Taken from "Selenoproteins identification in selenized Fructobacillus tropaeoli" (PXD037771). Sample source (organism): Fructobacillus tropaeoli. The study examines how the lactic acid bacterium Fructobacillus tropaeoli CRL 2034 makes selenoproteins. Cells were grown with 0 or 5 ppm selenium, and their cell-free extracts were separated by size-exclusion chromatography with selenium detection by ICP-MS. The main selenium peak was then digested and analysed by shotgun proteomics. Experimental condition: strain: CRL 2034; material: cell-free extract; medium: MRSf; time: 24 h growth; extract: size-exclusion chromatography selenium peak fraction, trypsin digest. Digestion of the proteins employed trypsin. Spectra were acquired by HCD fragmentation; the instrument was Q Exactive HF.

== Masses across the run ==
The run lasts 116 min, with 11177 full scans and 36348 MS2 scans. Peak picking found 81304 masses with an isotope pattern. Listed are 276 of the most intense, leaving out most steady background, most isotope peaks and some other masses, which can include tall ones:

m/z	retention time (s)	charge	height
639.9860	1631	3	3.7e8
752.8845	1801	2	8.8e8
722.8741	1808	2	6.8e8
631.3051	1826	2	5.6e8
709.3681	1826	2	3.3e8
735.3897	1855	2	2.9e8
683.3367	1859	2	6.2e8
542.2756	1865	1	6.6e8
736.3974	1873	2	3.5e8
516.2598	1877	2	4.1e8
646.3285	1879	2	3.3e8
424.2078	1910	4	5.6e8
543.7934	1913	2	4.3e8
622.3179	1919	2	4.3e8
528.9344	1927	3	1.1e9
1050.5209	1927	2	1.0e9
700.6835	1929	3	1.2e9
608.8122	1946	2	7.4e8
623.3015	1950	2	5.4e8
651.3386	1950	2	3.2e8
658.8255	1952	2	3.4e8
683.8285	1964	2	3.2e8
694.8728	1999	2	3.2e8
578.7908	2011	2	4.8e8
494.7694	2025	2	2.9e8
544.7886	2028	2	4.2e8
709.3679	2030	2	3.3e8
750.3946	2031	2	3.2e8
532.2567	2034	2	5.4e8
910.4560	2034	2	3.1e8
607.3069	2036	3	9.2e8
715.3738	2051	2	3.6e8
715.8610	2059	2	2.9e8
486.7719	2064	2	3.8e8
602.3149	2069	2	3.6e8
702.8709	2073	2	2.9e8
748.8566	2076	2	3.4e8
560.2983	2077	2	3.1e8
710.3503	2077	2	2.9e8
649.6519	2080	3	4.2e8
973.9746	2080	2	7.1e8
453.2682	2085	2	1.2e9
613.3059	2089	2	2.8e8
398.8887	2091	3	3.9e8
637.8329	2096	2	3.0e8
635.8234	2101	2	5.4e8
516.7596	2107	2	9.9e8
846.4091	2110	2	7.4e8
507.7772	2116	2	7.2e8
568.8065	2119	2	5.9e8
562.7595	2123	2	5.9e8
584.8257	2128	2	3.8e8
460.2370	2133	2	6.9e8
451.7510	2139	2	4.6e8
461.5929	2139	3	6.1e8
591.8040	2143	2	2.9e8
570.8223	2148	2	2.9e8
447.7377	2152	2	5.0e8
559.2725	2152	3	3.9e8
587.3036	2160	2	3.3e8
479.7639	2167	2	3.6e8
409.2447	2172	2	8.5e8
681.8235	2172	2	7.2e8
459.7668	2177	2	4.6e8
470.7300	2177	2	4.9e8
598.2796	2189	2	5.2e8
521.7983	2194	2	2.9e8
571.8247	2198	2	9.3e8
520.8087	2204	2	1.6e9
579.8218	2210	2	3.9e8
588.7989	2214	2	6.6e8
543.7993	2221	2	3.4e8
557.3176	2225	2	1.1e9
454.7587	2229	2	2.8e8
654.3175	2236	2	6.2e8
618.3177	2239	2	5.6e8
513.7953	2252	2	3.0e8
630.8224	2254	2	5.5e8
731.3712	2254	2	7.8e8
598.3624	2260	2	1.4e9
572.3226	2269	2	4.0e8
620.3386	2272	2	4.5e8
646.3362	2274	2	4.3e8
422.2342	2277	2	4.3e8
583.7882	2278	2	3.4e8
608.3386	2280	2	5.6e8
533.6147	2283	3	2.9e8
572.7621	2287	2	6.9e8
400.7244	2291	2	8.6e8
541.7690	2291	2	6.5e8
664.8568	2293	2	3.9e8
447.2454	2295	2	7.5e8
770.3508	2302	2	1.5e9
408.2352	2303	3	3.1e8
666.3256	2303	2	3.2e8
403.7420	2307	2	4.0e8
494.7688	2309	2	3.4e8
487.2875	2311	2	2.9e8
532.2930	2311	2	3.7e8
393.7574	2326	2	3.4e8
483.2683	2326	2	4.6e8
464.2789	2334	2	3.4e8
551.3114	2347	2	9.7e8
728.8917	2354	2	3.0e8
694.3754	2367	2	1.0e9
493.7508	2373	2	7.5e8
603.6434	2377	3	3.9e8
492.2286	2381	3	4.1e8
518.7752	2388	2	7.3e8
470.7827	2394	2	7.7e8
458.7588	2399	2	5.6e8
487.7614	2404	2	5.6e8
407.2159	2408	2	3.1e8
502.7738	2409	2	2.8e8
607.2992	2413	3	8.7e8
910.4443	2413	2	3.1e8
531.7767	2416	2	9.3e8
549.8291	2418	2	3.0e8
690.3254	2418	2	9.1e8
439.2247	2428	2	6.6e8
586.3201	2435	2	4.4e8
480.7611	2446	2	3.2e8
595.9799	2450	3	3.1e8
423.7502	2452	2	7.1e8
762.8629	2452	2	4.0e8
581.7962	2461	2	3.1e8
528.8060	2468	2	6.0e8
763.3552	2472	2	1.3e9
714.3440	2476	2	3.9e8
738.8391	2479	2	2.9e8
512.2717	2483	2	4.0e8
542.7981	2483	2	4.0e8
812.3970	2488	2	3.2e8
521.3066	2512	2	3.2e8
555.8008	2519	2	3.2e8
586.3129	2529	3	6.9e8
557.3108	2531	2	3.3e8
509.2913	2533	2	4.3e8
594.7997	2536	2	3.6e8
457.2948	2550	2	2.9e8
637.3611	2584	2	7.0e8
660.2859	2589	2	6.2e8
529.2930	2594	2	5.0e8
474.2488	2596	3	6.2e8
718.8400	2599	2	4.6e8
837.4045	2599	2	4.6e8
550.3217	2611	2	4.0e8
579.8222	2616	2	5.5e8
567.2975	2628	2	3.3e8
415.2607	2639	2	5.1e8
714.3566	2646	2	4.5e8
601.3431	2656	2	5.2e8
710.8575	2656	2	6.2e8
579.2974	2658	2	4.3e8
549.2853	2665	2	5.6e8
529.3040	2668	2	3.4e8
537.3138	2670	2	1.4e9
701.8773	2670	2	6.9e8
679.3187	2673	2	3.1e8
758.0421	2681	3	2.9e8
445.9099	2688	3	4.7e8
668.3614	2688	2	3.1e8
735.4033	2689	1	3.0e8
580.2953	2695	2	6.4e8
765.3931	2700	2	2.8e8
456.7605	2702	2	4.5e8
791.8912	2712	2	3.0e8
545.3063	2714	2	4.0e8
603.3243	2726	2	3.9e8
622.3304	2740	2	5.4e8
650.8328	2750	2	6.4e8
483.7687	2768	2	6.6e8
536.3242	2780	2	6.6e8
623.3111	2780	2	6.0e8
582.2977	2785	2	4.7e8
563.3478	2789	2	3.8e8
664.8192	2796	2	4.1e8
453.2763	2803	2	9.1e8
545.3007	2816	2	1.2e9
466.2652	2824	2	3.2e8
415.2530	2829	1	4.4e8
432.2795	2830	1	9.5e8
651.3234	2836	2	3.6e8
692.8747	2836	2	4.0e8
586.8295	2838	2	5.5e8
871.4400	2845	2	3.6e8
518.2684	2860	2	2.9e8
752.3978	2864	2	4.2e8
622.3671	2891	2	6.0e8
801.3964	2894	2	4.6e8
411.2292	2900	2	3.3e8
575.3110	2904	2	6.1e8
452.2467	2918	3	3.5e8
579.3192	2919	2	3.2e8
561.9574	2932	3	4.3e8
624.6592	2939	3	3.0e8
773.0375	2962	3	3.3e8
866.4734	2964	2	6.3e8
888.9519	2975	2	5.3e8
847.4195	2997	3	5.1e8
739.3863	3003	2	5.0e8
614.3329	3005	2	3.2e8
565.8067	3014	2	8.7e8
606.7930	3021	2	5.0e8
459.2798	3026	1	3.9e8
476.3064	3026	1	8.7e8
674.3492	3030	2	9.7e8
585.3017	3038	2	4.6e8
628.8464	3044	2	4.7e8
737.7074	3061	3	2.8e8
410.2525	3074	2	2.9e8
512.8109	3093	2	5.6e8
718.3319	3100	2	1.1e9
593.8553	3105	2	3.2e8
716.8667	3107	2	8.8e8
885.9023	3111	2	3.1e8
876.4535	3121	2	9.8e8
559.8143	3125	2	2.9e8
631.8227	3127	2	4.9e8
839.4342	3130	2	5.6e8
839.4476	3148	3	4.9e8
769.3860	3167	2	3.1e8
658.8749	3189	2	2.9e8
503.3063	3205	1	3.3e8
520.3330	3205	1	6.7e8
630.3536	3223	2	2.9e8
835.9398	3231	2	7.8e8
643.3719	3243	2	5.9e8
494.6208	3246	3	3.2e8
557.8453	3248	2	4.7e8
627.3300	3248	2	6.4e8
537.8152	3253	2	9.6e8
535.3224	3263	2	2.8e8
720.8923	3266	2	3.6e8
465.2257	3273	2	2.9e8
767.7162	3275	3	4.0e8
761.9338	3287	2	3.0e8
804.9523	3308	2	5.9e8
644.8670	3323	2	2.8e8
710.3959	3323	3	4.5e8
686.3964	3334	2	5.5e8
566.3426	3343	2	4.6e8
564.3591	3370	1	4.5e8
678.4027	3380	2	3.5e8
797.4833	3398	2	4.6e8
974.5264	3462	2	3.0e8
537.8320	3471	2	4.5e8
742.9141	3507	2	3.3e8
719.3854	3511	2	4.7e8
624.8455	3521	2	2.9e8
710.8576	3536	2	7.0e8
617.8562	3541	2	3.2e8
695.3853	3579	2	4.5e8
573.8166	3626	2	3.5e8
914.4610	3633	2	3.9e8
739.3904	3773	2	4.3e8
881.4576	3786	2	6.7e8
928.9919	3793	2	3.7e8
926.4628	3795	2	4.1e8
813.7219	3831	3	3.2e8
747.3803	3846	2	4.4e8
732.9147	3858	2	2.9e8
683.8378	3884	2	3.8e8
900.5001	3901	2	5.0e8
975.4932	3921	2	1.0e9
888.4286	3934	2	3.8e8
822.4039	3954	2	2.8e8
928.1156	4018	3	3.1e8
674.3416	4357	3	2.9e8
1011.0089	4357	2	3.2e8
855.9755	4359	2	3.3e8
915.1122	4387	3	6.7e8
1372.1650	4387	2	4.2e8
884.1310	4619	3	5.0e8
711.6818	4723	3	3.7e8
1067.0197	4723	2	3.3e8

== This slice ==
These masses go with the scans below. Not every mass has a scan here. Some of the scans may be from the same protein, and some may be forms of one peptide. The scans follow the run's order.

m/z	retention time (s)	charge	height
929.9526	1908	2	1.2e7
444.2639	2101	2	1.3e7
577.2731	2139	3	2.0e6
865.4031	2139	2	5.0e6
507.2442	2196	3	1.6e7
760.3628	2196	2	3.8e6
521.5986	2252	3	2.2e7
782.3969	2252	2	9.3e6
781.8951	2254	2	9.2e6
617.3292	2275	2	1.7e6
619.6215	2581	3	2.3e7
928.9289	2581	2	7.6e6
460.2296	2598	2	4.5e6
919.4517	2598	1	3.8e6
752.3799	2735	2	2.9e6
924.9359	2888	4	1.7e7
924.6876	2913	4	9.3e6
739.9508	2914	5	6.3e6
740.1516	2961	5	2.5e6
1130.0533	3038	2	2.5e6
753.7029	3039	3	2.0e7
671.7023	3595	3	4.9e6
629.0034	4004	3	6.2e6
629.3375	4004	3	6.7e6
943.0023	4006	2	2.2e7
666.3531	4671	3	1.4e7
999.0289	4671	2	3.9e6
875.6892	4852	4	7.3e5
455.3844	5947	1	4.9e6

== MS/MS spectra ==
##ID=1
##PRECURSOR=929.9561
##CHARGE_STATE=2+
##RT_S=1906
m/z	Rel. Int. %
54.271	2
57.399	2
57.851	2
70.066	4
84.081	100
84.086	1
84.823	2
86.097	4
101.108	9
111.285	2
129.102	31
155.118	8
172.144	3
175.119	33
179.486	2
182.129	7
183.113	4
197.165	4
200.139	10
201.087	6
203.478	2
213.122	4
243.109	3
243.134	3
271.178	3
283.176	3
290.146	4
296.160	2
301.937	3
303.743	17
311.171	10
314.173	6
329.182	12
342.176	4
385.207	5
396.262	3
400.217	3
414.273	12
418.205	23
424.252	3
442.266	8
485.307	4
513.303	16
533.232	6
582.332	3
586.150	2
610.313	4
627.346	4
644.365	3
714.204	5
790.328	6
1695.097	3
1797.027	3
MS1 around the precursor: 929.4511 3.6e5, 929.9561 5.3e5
Best candidate: KAELANQVVDQEDQDR with an M+1 precursor - 0.99
Protein: YtxH domain-containing protein (FTRO_0060130, A0A3F3H3V3)
Peaks accounted for:
mz,ion
84.081,imm(K-NH3)
86.097,imm(L/I)
101.108,a1
172.144,a2
175.119,y1
182.129,b2-H2O
183.113,b2-NH3
200.139,b2
290.146,y2
296.160,int AEL-H2O
311.171,b3-H2O
314.173,int AEL
329.182,b3
342.176,int NQV
385.207,int AELA
414.273,a4
418.205,y3
424.252,b4-H2O
442.266,b4
485.307,a5
513.303,b5
533.232,y4
610.313,b6-NH3
627.346,b6
790.328,y6

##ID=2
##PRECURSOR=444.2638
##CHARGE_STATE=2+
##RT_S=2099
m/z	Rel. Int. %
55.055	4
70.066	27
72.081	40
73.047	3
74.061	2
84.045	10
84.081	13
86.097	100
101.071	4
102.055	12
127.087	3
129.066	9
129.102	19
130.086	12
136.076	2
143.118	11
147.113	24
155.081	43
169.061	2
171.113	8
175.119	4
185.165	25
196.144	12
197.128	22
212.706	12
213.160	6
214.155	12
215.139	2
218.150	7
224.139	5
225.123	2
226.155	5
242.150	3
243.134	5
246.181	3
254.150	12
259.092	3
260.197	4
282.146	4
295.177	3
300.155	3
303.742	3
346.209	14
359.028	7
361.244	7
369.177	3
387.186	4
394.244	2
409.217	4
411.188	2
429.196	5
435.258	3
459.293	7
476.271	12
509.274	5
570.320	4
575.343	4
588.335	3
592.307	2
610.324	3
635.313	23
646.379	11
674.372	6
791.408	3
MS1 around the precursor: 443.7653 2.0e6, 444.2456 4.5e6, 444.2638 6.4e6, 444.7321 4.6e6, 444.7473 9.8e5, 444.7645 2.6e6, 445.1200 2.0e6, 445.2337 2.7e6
Best candidate: QIAVDTIK - 0.99
Protein: S-adenosylmethionine synthase (metK, A0A3F3H9U2)
Peaks accounted for:
mz,ion
72.081,imm(V)
74.061,imm(T)
84.045,imm(Q-NH3)
84.081,imm(K-NH3)
86.097,imm(L/I)
101.071,a1
129.102,y1-H2O
130.086,y1-NH3
143.118,int AV-CO
147.113,y1
171.113,int AV
197.128,int TI-H2O
214.155,a2
215.139,int TI
224.139,b2-H2O
225.123,b2-NH3
242.150,b2
260.197,y2
295.177,b3-H2O
361.244,y3
387.186,int AVDT
394.244,b4-H2O
435.258,prec-H2O++
476.271,y4
509.274,b5-H2O
575.343,y5
610.324,b6-H2O
646.379,y6

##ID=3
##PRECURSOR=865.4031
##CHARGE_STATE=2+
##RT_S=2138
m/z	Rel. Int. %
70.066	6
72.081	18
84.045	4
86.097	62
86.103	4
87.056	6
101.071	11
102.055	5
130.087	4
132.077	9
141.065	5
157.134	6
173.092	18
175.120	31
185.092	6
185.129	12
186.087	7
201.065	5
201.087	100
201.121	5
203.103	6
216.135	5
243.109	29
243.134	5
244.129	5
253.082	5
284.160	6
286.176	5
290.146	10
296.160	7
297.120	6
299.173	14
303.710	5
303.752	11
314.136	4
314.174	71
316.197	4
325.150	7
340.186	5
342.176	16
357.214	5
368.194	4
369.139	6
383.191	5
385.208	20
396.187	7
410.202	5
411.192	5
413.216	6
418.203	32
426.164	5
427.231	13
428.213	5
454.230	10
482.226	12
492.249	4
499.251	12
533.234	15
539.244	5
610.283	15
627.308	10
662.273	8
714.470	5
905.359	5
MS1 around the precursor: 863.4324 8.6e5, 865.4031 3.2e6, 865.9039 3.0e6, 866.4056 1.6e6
Best candidate: AELANQVVDQEDQDR - 0.99
Protein: YtxH domain-containing protein (FTRO_0060130, A0A3F3H3V3)
Peaks accounted for:
mz,ion
72.081,imm(V)
84.045,imm(E-H2O)
86.097,imm(L/I)
87.056,imm(N)
101.071,imm(Q)
102.055,imm(E)
157.134,int LA-CO
173.092,a2
175.120,y1
185.129,int LA
186.087,int AN
201.087,b2
243.109,int NQ
243.134,int EL
286.176,a3
290.146,y2
296.160,b3-H2O
299.173,int LAN
314.174,b3
342.176,int NQV
357.214,a4
385.208,b4
413.216,int ANQV
418.203,y3
427.231,int LANQ
428.213,int ELAN
482.226,b5-NH3
499.251,b5
533.234,y4
610.283,b6-NH3
627.308,b6
662.273,y5
905.359,y7

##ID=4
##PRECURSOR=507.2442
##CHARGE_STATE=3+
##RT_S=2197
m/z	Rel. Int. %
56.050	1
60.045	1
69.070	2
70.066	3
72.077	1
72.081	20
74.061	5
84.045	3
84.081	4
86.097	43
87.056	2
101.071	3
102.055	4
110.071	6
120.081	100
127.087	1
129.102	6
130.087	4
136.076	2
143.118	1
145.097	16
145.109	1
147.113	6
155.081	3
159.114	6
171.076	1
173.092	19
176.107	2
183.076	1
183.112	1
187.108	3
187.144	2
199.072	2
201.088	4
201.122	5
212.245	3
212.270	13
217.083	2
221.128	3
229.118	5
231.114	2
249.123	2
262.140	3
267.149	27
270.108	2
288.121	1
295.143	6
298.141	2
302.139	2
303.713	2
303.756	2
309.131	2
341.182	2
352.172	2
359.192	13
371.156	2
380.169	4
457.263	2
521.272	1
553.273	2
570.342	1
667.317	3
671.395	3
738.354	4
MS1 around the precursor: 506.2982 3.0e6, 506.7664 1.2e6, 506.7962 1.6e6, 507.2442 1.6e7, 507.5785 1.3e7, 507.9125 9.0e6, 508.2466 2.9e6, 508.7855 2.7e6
Best candidate: FFTAESVANGHPDK - 0.99
Protein: S-adenosylmethionine synthase (metK, A0A3F3H9U2)
Peaks accounted for:
mz,ion
60.045,imm(S)
70.066,imm(P)
72.081,imm(V)
74.061,y1++
84.045,imm(E-H2O)
84.081,imm(K-NH3)
87.056,imm(N)
102.055,imm(E)
110.071,imm(H)
120.081,imm(F)
129.102,y1-H2O
130.087,y1-NH3
145.097,int TA-CO
147.113,y1
155.081,int TA-H2O
159.114,int SV-CO
173.092,int TA
183.076,int AE-H2O
187.108,int SV
199.072,int ES-H2O
201.088,int AE
217.083,int ES
221.128,int FT-CO
231.114,int FT-H2O
249.123,int FT
262.140,y2
267.149,a2
270.108,int AES-H2O
288.121,int AES
295.143,b2
309.131,int NGH
341.182,y3-H2O
359.192,y3
380.169,int ANGH
553.273,y5
667.317,y6
738.354,y7

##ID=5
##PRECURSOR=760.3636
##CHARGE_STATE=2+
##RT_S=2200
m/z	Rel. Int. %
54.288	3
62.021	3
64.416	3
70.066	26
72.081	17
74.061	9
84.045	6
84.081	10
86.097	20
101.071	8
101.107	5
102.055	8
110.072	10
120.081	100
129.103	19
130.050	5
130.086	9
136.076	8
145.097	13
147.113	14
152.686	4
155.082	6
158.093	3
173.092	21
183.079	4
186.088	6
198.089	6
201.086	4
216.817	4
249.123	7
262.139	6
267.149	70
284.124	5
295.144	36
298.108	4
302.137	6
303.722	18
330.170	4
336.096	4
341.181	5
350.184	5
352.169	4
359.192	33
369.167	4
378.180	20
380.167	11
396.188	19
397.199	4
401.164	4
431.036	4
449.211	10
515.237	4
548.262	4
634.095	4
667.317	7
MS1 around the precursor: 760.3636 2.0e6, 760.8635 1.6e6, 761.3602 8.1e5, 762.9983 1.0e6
Same neutral mass as scan 4, at another charge and at about the same time. The peaks in common include that scan's b2, y1, y2, y3 and y6.
Best candidate: FFTAESVANGHPDK - 0.90
Protein: S-adenosylmethionine synthase (metK, A0A3F3H9U2)
Peaks accounted for:
mz,ion
70.066,imm(P)
72.081,imm(V)
74.061,imm(T)
84.045,imm(E-H2O)
84.081,imm(K-NH3)
101.107,imm(K)
102.055,imm(E)
110.072,imm(H)
120.081,imm(F)
129.103,y1-H2O
130.086,y1-NH3
145.097,int TA-CO
147.113,y1
155.082,int TA-H2O
158.093,int AN-CO
173.092,int TA
186.088,int AN
201.086,int AE
249.123,int FT
262.139,y2
267.149,a2
284.124,int TAE-H2O
295.144,b2
302.137,int TAE
341.181,y3-H2O
359.192,y3
378.180,b3-H2O
380.167,int ANGH
396.188,b3
667.317,y6

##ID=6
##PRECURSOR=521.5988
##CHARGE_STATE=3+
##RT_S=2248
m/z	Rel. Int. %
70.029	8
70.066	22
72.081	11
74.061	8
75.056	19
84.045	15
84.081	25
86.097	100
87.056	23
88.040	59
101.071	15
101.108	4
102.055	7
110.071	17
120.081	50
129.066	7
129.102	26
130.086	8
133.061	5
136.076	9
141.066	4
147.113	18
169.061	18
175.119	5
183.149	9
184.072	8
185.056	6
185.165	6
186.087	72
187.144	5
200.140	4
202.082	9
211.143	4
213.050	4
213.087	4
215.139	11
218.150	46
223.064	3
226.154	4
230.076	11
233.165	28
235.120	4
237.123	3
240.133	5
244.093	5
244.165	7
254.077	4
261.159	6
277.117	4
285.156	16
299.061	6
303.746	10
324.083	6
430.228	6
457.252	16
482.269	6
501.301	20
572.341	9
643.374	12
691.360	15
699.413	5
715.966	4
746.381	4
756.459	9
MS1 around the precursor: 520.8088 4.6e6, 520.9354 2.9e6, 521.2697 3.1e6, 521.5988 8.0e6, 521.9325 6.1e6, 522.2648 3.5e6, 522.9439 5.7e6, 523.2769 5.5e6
Best candidate: NDQELTYLRPDAK - 0.99
Protein: S-adenosylmethionine synthase (metK, A0A3F3H9U2)
Peaks accounted for:
mz,ion
70.066,imm(P)
74.061,y1++
84.045,imm(E-H2O)
84.081,imm(K-NH3)
86.097,imm(L/I)
87.056,a1
88.040,imm(D)
101.071,imm(Q)
101.108,imm(K)
102.055,imm(E)
129.102,y1-H2O
130.086,y1-NH3
136.076,imm(Y)
147.113,y1
200.140,y2-H2O
202.082,a2
213.050,b2-NH3
218.150,y2
230.076,b2
285.156,y5-NH3++
430.228,y4
482.269,y8++
699.413,y6
Looks chimeric with: GQVLAAPGSIK, charge 2, m/z 520.81; its peaks: b2 186.087, y5 501.301, y6 572.341, y7 643.374, y8 756.459

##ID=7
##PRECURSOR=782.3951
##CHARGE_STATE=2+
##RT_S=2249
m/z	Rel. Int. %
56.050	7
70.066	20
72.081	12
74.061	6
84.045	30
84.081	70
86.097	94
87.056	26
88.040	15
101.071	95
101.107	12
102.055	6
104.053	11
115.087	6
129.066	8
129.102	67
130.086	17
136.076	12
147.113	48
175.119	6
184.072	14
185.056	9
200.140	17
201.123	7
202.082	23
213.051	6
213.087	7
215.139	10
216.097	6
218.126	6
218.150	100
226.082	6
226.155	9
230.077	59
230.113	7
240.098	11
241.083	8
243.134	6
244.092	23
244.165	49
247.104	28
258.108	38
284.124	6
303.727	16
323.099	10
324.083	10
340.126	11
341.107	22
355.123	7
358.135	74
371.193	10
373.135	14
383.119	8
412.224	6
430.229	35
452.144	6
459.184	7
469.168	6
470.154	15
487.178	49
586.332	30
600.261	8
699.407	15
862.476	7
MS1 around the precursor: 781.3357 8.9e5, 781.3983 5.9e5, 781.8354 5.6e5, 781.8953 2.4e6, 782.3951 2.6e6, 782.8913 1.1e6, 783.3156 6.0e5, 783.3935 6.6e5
Best candidate: NDQELTYLRPDAK with an M+1 precursor - 0.99
Protein: S-adenosylmethionine synthase (metK, A0A3F3H9U2)
Peaks accounted for:
mz,ion
70.066,imm(P)
74.061,imm(T)
84.045,imm(E-H2O)
84.081,imm(K-NH3)
86.097,imm(L/I)
87.056,a1
88.040,imm(D)
101.071,imm(Q)
101.107,imm(K)
102.055,imm(E)
129.102,y1-H2O
130.086,y1-NH3
136.076,imm(Y)
147.113,y1
200.140,y2-H2O
201.123,y2-NH3
202.082,a2
213.051,b2-NH3
213.087,int PD
215.139,int LT
216.097,int DQ-CO
218.150,y2
230.077,b2
230.113,int QE-CO
240.098,int QE-H2O
243.134,int EL
244.092,int DQ
258.108,int QE
284.124,int PDA
340.126,b3-H2O
341.107,b3-NH3
355.123,int DQE-H2O
358.135,b3
371.193,int QEL
373.135,int DQE
430.229,y4
459.184,a4
469.168,b4-H2O
470.154,b4-NH3
487.178,b4
586.332,y5
600.261,b5
862.476,y7

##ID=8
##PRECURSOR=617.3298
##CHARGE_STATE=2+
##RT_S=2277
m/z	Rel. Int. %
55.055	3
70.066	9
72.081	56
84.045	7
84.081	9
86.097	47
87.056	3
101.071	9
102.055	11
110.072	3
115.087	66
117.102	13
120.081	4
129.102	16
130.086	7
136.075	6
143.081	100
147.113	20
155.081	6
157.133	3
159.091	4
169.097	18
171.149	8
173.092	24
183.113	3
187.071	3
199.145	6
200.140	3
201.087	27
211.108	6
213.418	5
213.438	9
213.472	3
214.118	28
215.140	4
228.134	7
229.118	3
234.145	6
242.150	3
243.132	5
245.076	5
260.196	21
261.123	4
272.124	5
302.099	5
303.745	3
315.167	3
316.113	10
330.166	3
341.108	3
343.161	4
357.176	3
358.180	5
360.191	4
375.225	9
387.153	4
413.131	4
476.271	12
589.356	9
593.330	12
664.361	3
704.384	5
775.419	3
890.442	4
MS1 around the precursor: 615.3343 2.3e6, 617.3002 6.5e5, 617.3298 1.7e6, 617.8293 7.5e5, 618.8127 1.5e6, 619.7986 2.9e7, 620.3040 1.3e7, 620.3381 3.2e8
Best candidate: VQDNLAPYVSK - 0.95
Protein: YtxH domain-containing protein (FTRO_0060130, A0A3F3H3V3)
Peaks accounted for:
mz,ion
70.066,imm(P)
72.081,imm(V)
84.045,imm(Q-NH3)
84.081,imm(K-NH3)
86.097,imm(L/I)
87.056,imm(N)
101.071,imm(Q)
129.102,y1-H2O
130.086,y1-NH3
136.075,imm(Y)
147.113,y1
200.140,a2
211.108,b2-NH3
228.134,b2
234.145,y2
315.167,a3
343.161,b3
360.191,int PYV
593.330,y5
664.361,y6

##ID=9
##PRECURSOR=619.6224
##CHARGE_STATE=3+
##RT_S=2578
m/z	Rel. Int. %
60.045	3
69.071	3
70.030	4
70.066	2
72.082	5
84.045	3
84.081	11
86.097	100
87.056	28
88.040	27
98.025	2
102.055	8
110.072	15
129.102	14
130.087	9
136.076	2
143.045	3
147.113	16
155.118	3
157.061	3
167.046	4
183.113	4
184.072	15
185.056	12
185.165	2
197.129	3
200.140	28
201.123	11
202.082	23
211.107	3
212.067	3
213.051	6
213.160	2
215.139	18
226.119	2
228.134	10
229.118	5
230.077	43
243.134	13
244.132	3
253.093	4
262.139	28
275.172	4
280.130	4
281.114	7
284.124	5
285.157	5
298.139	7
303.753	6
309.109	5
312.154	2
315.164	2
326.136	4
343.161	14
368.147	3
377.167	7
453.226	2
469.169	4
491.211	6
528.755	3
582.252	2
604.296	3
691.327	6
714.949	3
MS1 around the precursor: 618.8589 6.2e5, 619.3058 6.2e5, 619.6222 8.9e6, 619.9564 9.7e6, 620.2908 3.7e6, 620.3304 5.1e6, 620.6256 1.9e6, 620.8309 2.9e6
Best candidate: NDIEISEHDLSLNDDK - 0.99
Protein: YtxH domain-containing protein (FTRO_0060130, A0A3F3H3V3)
Peaks accounted for:
mz,ion
60.045,imm(S)
84.045,imm(E-H2O)
84.081,imm(K-NH3)
86.097,imm(L/I)
87.056,a1
88.040,imm(D)
102.055,imm(E)
110.072,imm(H)
129.102,y1-H2O
130.087,y1-NH3
147.113,y1
183.113,int IS-H2O
200.140,int LN-CO
201.123,int IS
202.082,a2
212.067,b2-H2O
213.051,b2-NH3
215.139,int IE-CO
228.134,int LN
229.118,int DI
230.077,b2
243.134,int IE
244.132,y2-H2O
253.093,int HD
262.139,y2
315.164,a3
326.136,b3-NH3
343.161,b3
377.167,y3
469.169,int SEHD
491.211,y4
528.755,y9++
604.296,y5
691.327,y6

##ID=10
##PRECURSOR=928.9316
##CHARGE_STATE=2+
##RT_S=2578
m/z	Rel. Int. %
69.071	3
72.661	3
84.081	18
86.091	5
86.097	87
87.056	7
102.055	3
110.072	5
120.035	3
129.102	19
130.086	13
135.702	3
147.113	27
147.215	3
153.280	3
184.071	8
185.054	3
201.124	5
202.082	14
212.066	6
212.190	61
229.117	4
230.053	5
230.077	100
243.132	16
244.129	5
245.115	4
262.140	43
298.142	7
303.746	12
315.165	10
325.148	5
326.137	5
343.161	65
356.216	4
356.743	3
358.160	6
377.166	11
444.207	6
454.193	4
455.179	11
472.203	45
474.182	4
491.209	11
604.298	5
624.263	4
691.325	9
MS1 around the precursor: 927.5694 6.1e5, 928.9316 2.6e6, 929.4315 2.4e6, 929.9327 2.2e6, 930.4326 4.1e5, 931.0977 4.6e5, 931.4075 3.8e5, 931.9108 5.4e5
Same neutral mass as scan 9, in a different charge state and at about the same time. Recurring here: that scan's b2, b3, y1, y2, y3, y4, y5 and y6.
Best candidate: NDIEISEHDLSLNDDK - 0.99
Protein: YtxH domain-containing protein (FTRO_0060130, A0A3F3H3V3)
Peaks accounted for:
mz,ion
84.081,imm(K-NH3)
86.097,imm(L/I)
87.056,a1
102.055,imm(E)
110.072,imm(H)
129.102,y1-H2O
130.086,y1-NH3
147.113,y1
201.124,int IS
202.082,a2
212.066,b2-H2O
229.117,int DI
230.077,b2
243.132,int IE
244.129,y2-H2O
245.115,y2-NH3
262.140,y2
315.165,a3
325.148,b3-H2O
326.137,b3-NH3
343.161,b3
356.216,int IEI
358.160,int DIE
377.166,y3
444.207,a4
454.193,b4-H2O
455.179,b4-NH3
472.203,b4
474.182,y4-NH3
491.209,y4
604.298,y5
691.325,y6

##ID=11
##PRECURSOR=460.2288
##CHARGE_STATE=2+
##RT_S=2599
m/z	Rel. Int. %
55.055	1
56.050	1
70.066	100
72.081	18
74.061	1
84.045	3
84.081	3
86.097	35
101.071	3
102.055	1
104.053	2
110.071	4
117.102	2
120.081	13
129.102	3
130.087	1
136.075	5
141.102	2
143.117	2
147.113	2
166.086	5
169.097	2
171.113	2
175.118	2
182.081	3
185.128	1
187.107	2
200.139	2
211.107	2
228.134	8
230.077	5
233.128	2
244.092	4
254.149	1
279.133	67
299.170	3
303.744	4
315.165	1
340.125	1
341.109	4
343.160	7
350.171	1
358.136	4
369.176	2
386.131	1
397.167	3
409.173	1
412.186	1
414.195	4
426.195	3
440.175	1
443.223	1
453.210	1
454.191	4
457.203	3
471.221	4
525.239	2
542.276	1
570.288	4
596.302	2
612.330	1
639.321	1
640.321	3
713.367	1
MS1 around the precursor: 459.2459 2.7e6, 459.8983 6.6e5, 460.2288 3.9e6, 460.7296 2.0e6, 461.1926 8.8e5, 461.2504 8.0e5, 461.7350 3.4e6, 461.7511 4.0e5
Relative to scan 8, the neutral mass is about 314.20 Da lighter. The peaks in common include scan 8's b2 and b3. Shifted by that mass: scan 8's y5 to 279.133 (y2 here).
Best candidate: VQDNLAPY - 0.98
Protein: YtxH domain-containing protein (FTRO_0060130, A0A3F3H3V3)
Peaks accounted for:
mz,ion
70.066,imm(P)
72.081,imm(V)
84.045,imm(Q-NH3)
86.097,imm(L/I)
101.071,imm(Q)
136.075,imm(Y)
141.102,int AP-CO
169.097,int AP
182.081,y1
185.128,int LA
200.139,a2
211.107,b2-NH3
228.134,b2
230.077,int DN
244.092,int QD
279.133,y2
299.170,int NLA
315.165,a3
343.160,b3
350.171,y3
358.136,int QDN
414.195,int DNLA
440.175,b4-NH3
457.203,b4
471.221,int QDNL
570.288,b5

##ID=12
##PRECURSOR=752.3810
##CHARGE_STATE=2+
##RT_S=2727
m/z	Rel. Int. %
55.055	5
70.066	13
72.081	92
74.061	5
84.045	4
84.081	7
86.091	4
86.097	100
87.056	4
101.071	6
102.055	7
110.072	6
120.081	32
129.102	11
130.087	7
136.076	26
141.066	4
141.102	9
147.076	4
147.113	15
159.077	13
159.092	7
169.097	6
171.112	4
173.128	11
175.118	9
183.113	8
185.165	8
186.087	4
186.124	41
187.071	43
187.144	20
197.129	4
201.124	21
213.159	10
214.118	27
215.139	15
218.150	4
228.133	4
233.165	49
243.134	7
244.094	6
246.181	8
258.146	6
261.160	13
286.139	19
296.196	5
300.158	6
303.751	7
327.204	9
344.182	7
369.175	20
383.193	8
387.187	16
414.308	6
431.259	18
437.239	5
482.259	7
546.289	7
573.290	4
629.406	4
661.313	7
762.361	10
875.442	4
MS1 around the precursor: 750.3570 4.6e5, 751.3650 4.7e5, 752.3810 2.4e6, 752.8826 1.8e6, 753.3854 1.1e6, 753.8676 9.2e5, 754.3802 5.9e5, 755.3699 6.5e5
Best candidate: GEVTLELTDDGQVK - 0.99
Protein: S-adenosylmethionine synthase (metK, A0A3F3H9U2)
Peaks accounted for:
mz,ion
72.081,imm(V)
74.061,imm(T)
84.045,imm(E-H2O)
84.081,imm(K-NH3)
86.097,imm(L/I)
101.071,imm(Q)
102.055,imm(E)
129.102,y1-H2O
130.087,y1-NH3
147.113,y1
159.077,a2
173.128,int VT-CO
183.113,int VT-H2O
186.087,int GQ
187.071,b2
187.144,int TL-CO
197.129,int TL-H2O
201.124,int VT
215.139,int TL
228.133,int QV
243.134,int LE
246.181,y2
258.146,a3
286.139,b3
344.182,int TLE
369.175,b4-H2O
387.187,b4
431.259,y4
482.259,b5-H2O
546.289,y5
661.313,y6
762.361,y7
875.442,y8

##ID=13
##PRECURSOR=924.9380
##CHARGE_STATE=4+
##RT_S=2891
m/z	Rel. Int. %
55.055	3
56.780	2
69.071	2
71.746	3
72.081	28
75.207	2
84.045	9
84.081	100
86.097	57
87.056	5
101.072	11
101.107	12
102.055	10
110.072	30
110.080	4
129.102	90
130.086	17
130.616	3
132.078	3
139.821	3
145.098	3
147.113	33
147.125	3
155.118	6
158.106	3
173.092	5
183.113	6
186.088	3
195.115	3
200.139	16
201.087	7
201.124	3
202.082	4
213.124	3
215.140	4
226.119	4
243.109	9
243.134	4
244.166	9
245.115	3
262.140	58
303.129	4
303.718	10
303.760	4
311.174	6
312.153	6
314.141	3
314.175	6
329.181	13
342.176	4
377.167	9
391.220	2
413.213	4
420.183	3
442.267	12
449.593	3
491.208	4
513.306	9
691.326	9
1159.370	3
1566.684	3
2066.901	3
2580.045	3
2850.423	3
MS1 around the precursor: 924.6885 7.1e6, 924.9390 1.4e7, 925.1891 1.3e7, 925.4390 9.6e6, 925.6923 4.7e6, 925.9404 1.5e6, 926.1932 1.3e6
Best candidate: KAELANQVVDQEDQDRNDIEISEHDLSLNDDK with an M+1 precursor - 0.85; or anything else - 0.15
Protein: YtxH domain-containing protein (FTRO_0060130, A0A3F3H3V3)
Peaks accounted for:
mz,ion
72.081,imm(V)
84.045,imm(E-H2O)
84.081,imm(K-NH3)
86.097,imm(L/I)
87.056,imm(N)
101.072,imm(Q)
101.107,a1
102.055,imm(E)
110.072,imm(H)
129.102,y1-H2O
130.086,y1-NH3
147.113,y1
173.092,int AE-CO
183.113,b2-NH3
186.088,int AN
200.139,b2
201.087,int AE
201.124,int IS
213.124,b4-NH3++
215.140,int EL-CO
243.109,int NQ
243.134,int EL
245.115,y2-NH3
262.140,y2
311.174,b3-H2O
312.153,b3-NH3
314.175,b6++
329.181,b3
342.176,int NQV
377.167,y3
413.213,int ANQV
442.267,b4
491.208,y4
513.306,b5
691.326,y6

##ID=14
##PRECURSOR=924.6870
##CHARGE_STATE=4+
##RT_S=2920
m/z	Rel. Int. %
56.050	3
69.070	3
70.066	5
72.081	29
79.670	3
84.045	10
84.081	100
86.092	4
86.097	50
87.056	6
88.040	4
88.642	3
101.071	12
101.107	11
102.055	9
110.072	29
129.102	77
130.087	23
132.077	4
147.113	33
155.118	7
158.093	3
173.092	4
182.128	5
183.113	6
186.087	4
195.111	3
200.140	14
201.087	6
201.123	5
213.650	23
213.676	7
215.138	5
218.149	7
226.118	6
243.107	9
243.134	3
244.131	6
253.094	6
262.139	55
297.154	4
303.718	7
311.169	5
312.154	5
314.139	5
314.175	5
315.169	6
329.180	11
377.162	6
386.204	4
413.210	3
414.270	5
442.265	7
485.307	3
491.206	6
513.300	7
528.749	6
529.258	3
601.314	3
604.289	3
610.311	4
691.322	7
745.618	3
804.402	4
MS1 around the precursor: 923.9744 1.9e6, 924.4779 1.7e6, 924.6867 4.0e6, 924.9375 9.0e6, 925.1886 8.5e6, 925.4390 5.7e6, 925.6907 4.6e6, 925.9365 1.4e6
Relative to scan 10, this peptide measures about 1838.87 Da heavier. Recurring here: scan 10's y1, y2, y3, y4, y5 and y6.
Best candidate: KAELANQVVDQEDQDRNDIEISEHDLSLNDDK - 0.90
Protein: YtxH domain-containing protein (FTRO_0060130, A0A3F3H3V3)
Peaks accounted for:
mz,ion
72.081,imm(V)
84.045,imm(E-H2O)
84.081,imm(K-NH3)
86.097,imm(L/I)
87.056,imm(N)
88.040,imm(D)
101.071,imm(Q)
101.107,a1
102.055,imm(E)
110.072,imm(H)
129.102,y1-H2O
130.087,y1-NH3
147.113,y1
158.093,int AN-CO
173.092,int AE-CO
182.128,b2-H2O
183.113,b2-NH3
186.087,int AN
200.140,b2
201.087,int AE
201.123,int IS
215.138,int EL-CO
243.107,int NQ
243.134,int EL
244.131,y2-H2O
253.094,int HD
262.139,y2
311.169,b3-H2O
312.154,b3-NH3
314.175,b6++
329.180,b3
377.162,y3
413.210,int ANQV
414.270,a4
442.265,b4
485.307,a5
491.206,y4
513.300,b5
528.749,y9++
604.289,y5
610.311,b6-NH3
691.322,y6
804.402,y7

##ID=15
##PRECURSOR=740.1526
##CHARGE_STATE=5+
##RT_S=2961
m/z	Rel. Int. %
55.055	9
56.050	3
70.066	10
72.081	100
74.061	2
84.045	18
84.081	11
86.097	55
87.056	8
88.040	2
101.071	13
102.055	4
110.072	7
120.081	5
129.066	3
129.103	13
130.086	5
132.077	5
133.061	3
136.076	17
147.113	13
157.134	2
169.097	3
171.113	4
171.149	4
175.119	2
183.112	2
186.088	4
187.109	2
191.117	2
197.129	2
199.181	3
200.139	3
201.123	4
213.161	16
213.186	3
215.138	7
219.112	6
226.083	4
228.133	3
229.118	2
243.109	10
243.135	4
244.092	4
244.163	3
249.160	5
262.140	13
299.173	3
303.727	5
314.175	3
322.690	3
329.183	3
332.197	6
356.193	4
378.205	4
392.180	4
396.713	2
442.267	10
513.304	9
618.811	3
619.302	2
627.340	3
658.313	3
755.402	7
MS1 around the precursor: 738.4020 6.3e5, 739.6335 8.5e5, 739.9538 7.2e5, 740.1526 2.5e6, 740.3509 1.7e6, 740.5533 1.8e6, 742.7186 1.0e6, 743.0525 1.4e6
Best candidate: KAELANQVVDQEDQDRNDIEISEHDLSLNDDK with an M+1 precursor - 0.85; or anything else - 0.15
Protein: YtxH domain-containing protein (FTRO_0060130, A0A3F3H3V3)
Peaks accounted for:
mz,ion
72.081,imm(V)
74.061,y1++
84.045,imm(E-H2O)
84.081,imm(K-NH3)
86.097,imm(L/I)
87.056,imm(N)
88.040,imm(D)
101.071,imm(Q)
102.055,imm(E)
110.072,imm(H)
129.103,y1-H2O
130.086,y1-NH3
147.113,y1
183.112,b2-NH3
186.088,int AN
200.139,b2
201.123,int IS
215.138,int EL-CO
228.133,int QV
229.118,int DI
243.109,int NQ
243.135,int EL
244.092,int DQ
262.140,y2
299.173,int LAN
314.175,b6++
329.183,b3
378.205,b7++
442.267,b4
513.304,b5
627.340,b6
755.402,b7

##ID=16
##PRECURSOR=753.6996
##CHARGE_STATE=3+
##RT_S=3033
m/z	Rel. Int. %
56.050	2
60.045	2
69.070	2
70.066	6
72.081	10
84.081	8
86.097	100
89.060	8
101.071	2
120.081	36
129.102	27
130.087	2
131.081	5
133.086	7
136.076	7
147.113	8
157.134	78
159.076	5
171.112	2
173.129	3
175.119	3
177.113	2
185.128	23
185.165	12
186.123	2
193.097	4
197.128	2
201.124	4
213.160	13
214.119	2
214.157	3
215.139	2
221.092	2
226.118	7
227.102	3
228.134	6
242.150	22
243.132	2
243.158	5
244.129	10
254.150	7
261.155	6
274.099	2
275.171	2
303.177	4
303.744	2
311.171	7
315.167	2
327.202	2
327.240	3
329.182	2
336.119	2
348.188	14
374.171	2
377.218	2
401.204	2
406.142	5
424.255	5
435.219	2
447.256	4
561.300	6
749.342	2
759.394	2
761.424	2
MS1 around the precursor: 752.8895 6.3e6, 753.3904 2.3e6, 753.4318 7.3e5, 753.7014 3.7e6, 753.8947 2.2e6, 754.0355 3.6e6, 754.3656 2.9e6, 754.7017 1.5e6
Best candidate: AIGYDKPEFGFSADSINVSNK - 0.90
Protein: S-adenosylmethionine synthase (metK, A0A3F3H9U2)
Peaks accounted for:
mz,ion
60.045,imm(S)
70.066,imm(P)
72.081,imm(V)
84.081,imm(K-NH3)
86.097,imm(L/I)
120.081,imm(F)
129.102,y1-H2O
130.087,y1-NH3
131.081,y2++
136.076,imm(Y)
147.113,y1
157.134,a2
159.076,int SA
171.112,int IG
173.129,int SI-CO
185.128,b2
186.123,int NV-CO
193.097,int GY-CO
201.124,int SI
214.119,int NV
214.157,a3
221.092,int GY
227.102,int PE
228.134,int IN
242.150,b3
244.129,y2-NH3
261.155,y2
315.167,int SIN
327.202,int INV
329.182,y6-NH3++
336.119,int GYD
348.188,y3
374.171,int PEF
447.256,y4
561.300,y5
749.342,y14-NH3++

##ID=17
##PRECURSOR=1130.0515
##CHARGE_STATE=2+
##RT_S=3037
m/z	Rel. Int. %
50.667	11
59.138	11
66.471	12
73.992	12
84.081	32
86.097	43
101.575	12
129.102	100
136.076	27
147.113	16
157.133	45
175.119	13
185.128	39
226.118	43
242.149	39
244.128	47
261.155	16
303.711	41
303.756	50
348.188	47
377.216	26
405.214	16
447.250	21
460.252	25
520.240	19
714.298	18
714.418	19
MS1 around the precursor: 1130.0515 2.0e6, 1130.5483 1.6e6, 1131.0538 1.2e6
Same neutral mass as scan 16, at another charge and at about the same time. Recurring here: scan 16's b2, b3, y1, y2 and y3.
Best candidate: AIGYDKPEFGFSADSINVSNK - 0.90
Protein: S-adenosylmethionine synthase (metK, A0A3F3H9U2)
Peaks accounted for:
mz,ion
84.081,imm(K-NH3)
86.097,imm(L/I)
129.102,y1-H2O
136.076,imm(Y)
147.113,y1
157.133,a2
185.128,b2
242.149,b3
244.128,y2-NH3
261.155,y2
348.188,y3
377.216,a4
405.214,b4
520.240,b5

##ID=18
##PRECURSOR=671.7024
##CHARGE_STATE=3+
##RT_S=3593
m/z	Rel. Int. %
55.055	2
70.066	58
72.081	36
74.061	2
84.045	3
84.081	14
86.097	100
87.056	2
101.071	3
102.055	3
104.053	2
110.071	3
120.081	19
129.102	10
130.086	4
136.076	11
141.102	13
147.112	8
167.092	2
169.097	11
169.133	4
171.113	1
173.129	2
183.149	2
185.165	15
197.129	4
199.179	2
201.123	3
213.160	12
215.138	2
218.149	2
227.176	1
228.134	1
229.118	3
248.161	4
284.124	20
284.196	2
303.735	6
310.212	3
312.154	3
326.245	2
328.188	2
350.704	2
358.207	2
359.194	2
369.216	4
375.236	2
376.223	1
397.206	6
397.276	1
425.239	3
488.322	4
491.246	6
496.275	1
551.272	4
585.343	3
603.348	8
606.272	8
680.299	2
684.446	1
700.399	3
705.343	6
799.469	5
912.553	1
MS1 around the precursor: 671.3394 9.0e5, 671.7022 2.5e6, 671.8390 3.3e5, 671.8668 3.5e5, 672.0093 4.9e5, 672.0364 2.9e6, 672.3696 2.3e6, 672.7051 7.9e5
Best candidate: KFVIDPVLPAN[+0.9840]LVDDQTK - 0.90
Protein: S-adenosylmethionine synthase (metK, A0A3F3H9U2)
Peaks accounted for:
mz,ion
70.066,imm(P)
72.081,imm(V)
74.061,y1++
84.045,imm(Q-NH3)
84.081,imm(K-NH3)
86.097,imm(L/I)
101.071,imm(Q)
120.081,imm(F)
129.102,y1-H2O
130.086,y1-NH3
141.102,int PA-CO
147.112,y1
169.097,int PA
169.133,int PV-CO
185.165,int VI-CO
197.129,int PV
201.123,int ID-CO
213.160,int VI
229.118,int ID
248.161,y2
284.124,int PAN[+0.9840]
310.212,int PVL
312.154,int DPV
328.188,int VID
350.704,b6++
358.207,b3-NH3
359.194,y3-NH3
375.236,b3
376.223,y3
397.206,int LPAN[+0.9840]
425.239,int VIDP
488.322,b4
491.246,y4
496.275,int PAN[+0.9840]LV
551.272,y10++
585.343,b5-H2O
603.348,b5
606.272,y5
700.399,b6
705.343,y6
799.469,b7
912.553,b8

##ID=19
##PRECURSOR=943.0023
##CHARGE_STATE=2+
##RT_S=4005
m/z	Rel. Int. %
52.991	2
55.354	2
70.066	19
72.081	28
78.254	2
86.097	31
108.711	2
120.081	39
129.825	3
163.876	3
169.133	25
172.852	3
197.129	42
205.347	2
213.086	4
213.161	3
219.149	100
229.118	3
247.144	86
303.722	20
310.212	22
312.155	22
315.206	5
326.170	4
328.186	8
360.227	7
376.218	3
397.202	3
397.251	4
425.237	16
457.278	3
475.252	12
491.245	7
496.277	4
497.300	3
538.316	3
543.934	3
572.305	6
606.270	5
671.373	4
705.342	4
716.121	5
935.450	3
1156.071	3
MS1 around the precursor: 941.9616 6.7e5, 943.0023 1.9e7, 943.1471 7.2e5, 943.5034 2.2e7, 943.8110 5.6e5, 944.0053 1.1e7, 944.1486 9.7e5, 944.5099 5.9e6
Against scan 18, this peptide measures about 128.10 Da lighter. Recurring here: scan 18's y3, y4, y5 and y6. Moved by the same mass: scan 18's b3 to 247.144 (b2 here), b4 to 360.227 (b3 here), b5 to 475.252 (b4 here), b6 to 572.305 (b5 here), b7 to 671.373 (b6 here).
Best candidate: FVIDPVLPAN[+0.9840]LVDDQTK - 0.90
Protein: S-adenosylmethionine synthase (metK, A0A3F3H9U2)
Peaks accounted for:
mz,ion
70.066,imm(P)
72.081,imm(V)
86.097,imm(L/I)
120.081,imm(F)
169.133,int PV-CO
197.129,int PV
213.086,int DP
213.161,int VI
219.149,a2
229.118,int ID
247.144,b2
310.212,int PVL
312.155,int DPV
326.170,int IDP
328.186,int VID
360.227,b3
376.218,y3
425.237,int VIDP
475.252,b4
491.245,y4
496.277,int PAN[+0.9840]LV
572.305,b5
606.270,y5
671.373,b6
705.342,y6

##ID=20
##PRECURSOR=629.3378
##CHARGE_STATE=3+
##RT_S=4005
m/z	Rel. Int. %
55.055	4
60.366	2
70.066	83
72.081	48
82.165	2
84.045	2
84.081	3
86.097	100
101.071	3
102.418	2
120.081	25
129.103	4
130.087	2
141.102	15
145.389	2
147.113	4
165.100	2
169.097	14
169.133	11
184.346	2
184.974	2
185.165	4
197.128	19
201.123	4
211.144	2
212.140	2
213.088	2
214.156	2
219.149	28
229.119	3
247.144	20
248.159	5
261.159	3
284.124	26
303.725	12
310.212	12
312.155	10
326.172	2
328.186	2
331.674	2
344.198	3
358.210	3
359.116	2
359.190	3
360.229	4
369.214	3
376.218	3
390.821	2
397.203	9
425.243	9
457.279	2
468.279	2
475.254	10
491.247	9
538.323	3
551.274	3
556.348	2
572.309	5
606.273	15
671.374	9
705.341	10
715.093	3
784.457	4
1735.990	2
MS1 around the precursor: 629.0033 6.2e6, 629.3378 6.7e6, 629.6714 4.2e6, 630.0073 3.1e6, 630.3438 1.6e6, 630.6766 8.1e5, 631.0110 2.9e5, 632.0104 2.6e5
Best candidate: FVIDPVLPAN[+0.9840]LVDDQTK with an M+1 precursor - 0.90
Protein: S-adenosylmethionine synthase (metK, A0A3F3H9U2)
Peaks accounted for:
mz,ion
70.066,imm(P)
72.081,imm(V)
84.045,imm(Q-NH3)
84.081,imm(K-NH3)
86.097,imm(L/I)
101.071,imm(Q)
120.081,imm(F)
129.103,y1-H2O
130.087,y1-NH3
141.102,int PA-CO
147.113,y1
169.097,int PA
169.133,int PV-CO
197.128,int PV
201.123,int ID-CO
211.144,int LP
213.088,int DP
219.149,a2
229.119,int ID
247.144,b2
248.159,y2
284.124,int PAN[+0.9840]
310.212,int PVL
312.155,int DPV
326.172,int IDP
328.186,int VID
358.210,y3-H2O
359.190,y3-NH3
360.229,b3
376.218,y3
425.243,int VIDP
475.254,b4
491.247,y4
551.274,y10++
572.309,b5
606.273,y5
671.374,b6
705.341,y6
784.457,b7

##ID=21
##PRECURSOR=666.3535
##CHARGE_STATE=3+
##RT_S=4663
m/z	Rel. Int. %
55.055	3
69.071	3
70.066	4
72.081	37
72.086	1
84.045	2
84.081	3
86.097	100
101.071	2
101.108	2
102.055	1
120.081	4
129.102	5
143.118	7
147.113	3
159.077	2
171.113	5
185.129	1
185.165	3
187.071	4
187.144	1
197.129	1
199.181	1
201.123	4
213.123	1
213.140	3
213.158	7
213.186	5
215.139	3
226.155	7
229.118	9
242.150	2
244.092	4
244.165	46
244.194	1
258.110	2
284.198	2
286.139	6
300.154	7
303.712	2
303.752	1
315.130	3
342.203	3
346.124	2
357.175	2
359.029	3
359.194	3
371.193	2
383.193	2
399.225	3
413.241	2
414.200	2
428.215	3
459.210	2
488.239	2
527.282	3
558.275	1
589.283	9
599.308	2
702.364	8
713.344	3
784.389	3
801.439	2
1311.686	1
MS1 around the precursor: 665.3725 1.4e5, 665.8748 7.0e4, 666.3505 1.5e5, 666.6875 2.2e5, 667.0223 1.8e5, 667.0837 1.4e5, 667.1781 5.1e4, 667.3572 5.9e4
Best candidate: VADQIADAILDAVLTEDPK - 0.99
Protein: a variant or close relative of S-adenosylmethionine synthase (metK, A0A3F3H9U2)
Peaks accounted for:
mz,ion
70.066,imm(P)
72.081,imm(V)
84.045,imm(E-H2O)
84.081,imm(K-NH3)
86.097,imm(L/I)
101.071,imm(Q)
101.108,imm(K)
102.055,imm(E)
129.102,y1-H2O
143.118,a2
147.113,y1
159.077,int AD-CO
171.113,b2
185.129,int IA
185.165,int VL-CO
187.071,int AD
187.144,int LT-CO
197.129,int LT-H2O
201.123,int LD-CO
213.158,int VL
215.139,int LT
226.155,y2-H2O
229.118,int LD
242.150,int QI
244.092,int DQ
244.165,y2
258.110,int ADA
284.198,int AVL
286.139,b3
300.154,int IAD
315.130,int ADQ
342.203,int ILD
346.124,int TED
357.175,int DQI
359.194,y3
371.193,int IADA
399.225,int LDAV
413.241,int DAIL
414.200,b4
428.215,int ADQI
459.210,int LTED
488.239,y4
527.282,b5
589.283,y5
702.364,y6
713.344,b7
784.389,b8
801.439,y7

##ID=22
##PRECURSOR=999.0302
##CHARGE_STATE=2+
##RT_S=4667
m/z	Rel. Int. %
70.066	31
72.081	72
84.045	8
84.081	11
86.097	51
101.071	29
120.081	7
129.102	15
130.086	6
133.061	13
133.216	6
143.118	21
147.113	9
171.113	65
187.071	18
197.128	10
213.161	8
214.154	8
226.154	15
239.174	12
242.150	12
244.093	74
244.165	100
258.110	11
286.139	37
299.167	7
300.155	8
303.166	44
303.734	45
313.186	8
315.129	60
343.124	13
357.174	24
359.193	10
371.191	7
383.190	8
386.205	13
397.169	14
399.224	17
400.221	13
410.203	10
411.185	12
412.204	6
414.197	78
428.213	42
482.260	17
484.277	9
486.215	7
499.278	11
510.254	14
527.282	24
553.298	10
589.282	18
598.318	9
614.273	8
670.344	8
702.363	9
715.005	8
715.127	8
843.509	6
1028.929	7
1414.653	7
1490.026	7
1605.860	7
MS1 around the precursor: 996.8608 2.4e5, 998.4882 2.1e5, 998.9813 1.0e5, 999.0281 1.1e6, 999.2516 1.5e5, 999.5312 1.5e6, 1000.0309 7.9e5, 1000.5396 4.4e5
Same neutral mass as scan 21, in a different charge state and at about the same time. The peaks in common include that scan's b3, b4, b5, y1, y2, y3, y5 and y6.
Best candidate: VADQIADAILDAVLTEDPK - 0.99
Protein: a variant or close relative of S-adenosylmethionine synthase (metK, A0A3F3H9U2)
Peaks accounted for:
mz,ion
70.066,imm(P)
72.081,imm(V)
84.045,imm(E-H2O)
84.081,imm(K-NH3)
86.097,imm(L/I)
101.071,imm(Q)
129.102,y1-H2O
130.086,y1-NH3
143.118,a2
147.113,y1
171.113,b2
187.071,int AD
213.161,int VL
214.154,int QI-CO
226.154,y2-H2O
242.150,int QI
244.093,int DQ
244.165,y2
258.110,int ADA
286.139,b3
300.155,int IAD
313.186,int QIA
315.129,int ADQ
357.174,int DQI
359.193,y3
371.191,int IADA
386.205,a4
397.169,b4-NH3
399.224,int LDAV
414.197,b4
428.213,int ADQI
510.254,b5-NH3
527.282,b5
589.282,y5
598.318,b6
702.363,y6

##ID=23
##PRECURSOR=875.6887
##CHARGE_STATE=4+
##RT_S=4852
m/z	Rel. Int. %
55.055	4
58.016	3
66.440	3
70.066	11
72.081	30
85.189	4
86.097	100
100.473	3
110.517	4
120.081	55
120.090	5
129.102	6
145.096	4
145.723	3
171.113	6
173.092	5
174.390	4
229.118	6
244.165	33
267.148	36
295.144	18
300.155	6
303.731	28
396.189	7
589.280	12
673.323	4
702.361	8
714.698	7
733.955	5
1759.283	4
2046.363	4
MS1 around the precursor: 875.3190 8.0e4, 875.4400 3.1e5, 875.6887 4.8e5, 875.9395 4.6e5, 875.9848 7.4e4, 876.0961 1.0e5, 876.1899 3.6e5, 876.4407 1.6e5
Best candidate: FFTAESVAN[+0.9840]GHPDKVADQIADAILDAVLTEDPK with an M+1 precursor - 0.55; or anything else - 0.45
Protein: a variant or close relative of S-adenosylmethionine synthase (metK, A0A3F3H9U2), if the peptide is right
Peaks accounted for:
mz,ion
70.066,imm(P)
72.081,imm(V)
86.097,imm(L/I)
120.081,imm(F)
129.102,y1-H2O
145.096,int TA-CO
171.113,int VA
173.092,int TA
229.118,int LD
244.165,y2
267.148,a2
295.144,b2
300.155,int IAD
396.189,b3
589.280,y5
702.361,y6

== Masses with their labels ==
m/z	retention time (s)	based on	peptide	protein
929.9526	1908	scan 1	KAELANQVVDQEDQDR with an M+1 precursor	YtxH domain-containing protein (A0A3F3H3V3)
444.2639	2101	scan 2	QIAVDTIK	metK
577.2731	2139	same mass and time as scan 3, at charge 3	AELANQVVDQEDQDR	YtxH domain-containing protein (A0A3F3H3V3)
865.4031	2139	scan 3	AELANQVVDQEDQDR	YtxH domain-containing protein (A0A3F3H3V3)
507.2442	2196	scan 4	FFTAESVANGHPDK	metK
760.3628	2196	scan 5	FFTAESVANGHPDK	metK
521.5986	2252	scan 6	NDQELTYLRPDAK	metK
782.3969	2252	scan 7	NDQELTYLRPDAK with an M+1 precursor	metK
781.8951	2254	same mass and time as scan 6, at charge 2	NDQELTYLRPDAK	metK
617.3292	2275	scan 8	VQDNLAPYVSK	YtxH domain-containing protein (A0A3F3H3V3)
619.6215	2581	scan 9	NDIEISEHDLSLNDDK	YtxH domain-containing protein (A0A3F3H3V3)
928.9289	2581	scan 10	NDIEISEHDLSLNDDK	YtxH domain-containing protein (A0A3F3H3V3)
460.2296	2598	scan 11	VQDNLAPY	YtxH domain-containing protein (A0A3F3H3V3)
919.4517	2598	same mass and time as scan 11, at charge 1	VQDNLAPY	YtxH domain-containing protein (A0A3F3H3V3)
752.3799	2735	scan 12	GEVTLELTDDGQVK	metK
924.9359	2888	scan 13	KAELANQVVDQEDQDRNDIEISEHDLSLNDDK with an M+1 precursor	YtxH domain-containing protein (A0A3F3H3V3)
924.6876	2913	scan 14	KAELANQVVDQEDQDRNDIEISEHDLSLNDDK	YtxH domain-containing protein (A0A3F3H3V3)
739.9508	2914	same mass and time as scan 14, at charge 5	KAELANQVVDQEDQDRNDIEISEHDLSLNDDK	YtxH domain-containing protein (A0A3F3H3V3)
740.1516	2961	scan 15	KAELANQVVDQEDQDRNDIEISEHDLSLNDDK with an M+1 precursor	YtxH domain-containing protein (A0A3F3H3V3)
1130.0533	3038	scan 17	AIGYDKPEFGFSADSINVSNK	metK
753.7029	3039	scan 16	AIGYDKPEFGFSADSINVSNK	metK
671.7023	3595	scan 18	KFVIDPVLPAN[+0.9840]LVDDQTK	metK
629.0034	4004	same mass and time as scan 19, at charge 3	FVIDPVLPAN[+0.9840]LVDDQTK	metK
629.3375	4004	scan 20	FVIDPVLPAN[+0.9840]LVDDQTK with an M+1 precursor	metK
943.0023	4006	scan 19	FVIDPVLPAN[+0.9840]LVDDQTK	metK
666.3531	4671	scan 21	VADQIADAILDAVLTEDPK	a variant or close relative of metK
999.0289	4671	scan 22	VADQIADAILDAVLTEDPK	a variant or close relative of metK
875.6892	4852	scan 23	FFTAESVAN[+0.9840]GHPDKVADQIADAILDAVLTEDPK with an M+1 precursor (uncertain)	a variant or close relative of metK, if the peptide is right
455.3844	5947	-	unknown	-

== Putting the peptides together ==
- Scans 1, 3, 8, 9, 10, 11, 13, 14 and 15: 6 peptides of YtxH domain-containing protein (FTRO_0060130, A0A3F3H3V3). These scans cover residues 51-61 and 70-101 of its 101 residues.
- Scans 2, 4, 5, 6, 7, 12, 16, 17, 18, 19, 20, 21 and 22: 8 peptides of S-adenosylmethionine synthase (metK, A0A3F3H9U2) or of its close relatives. Scan 23 may belong here too.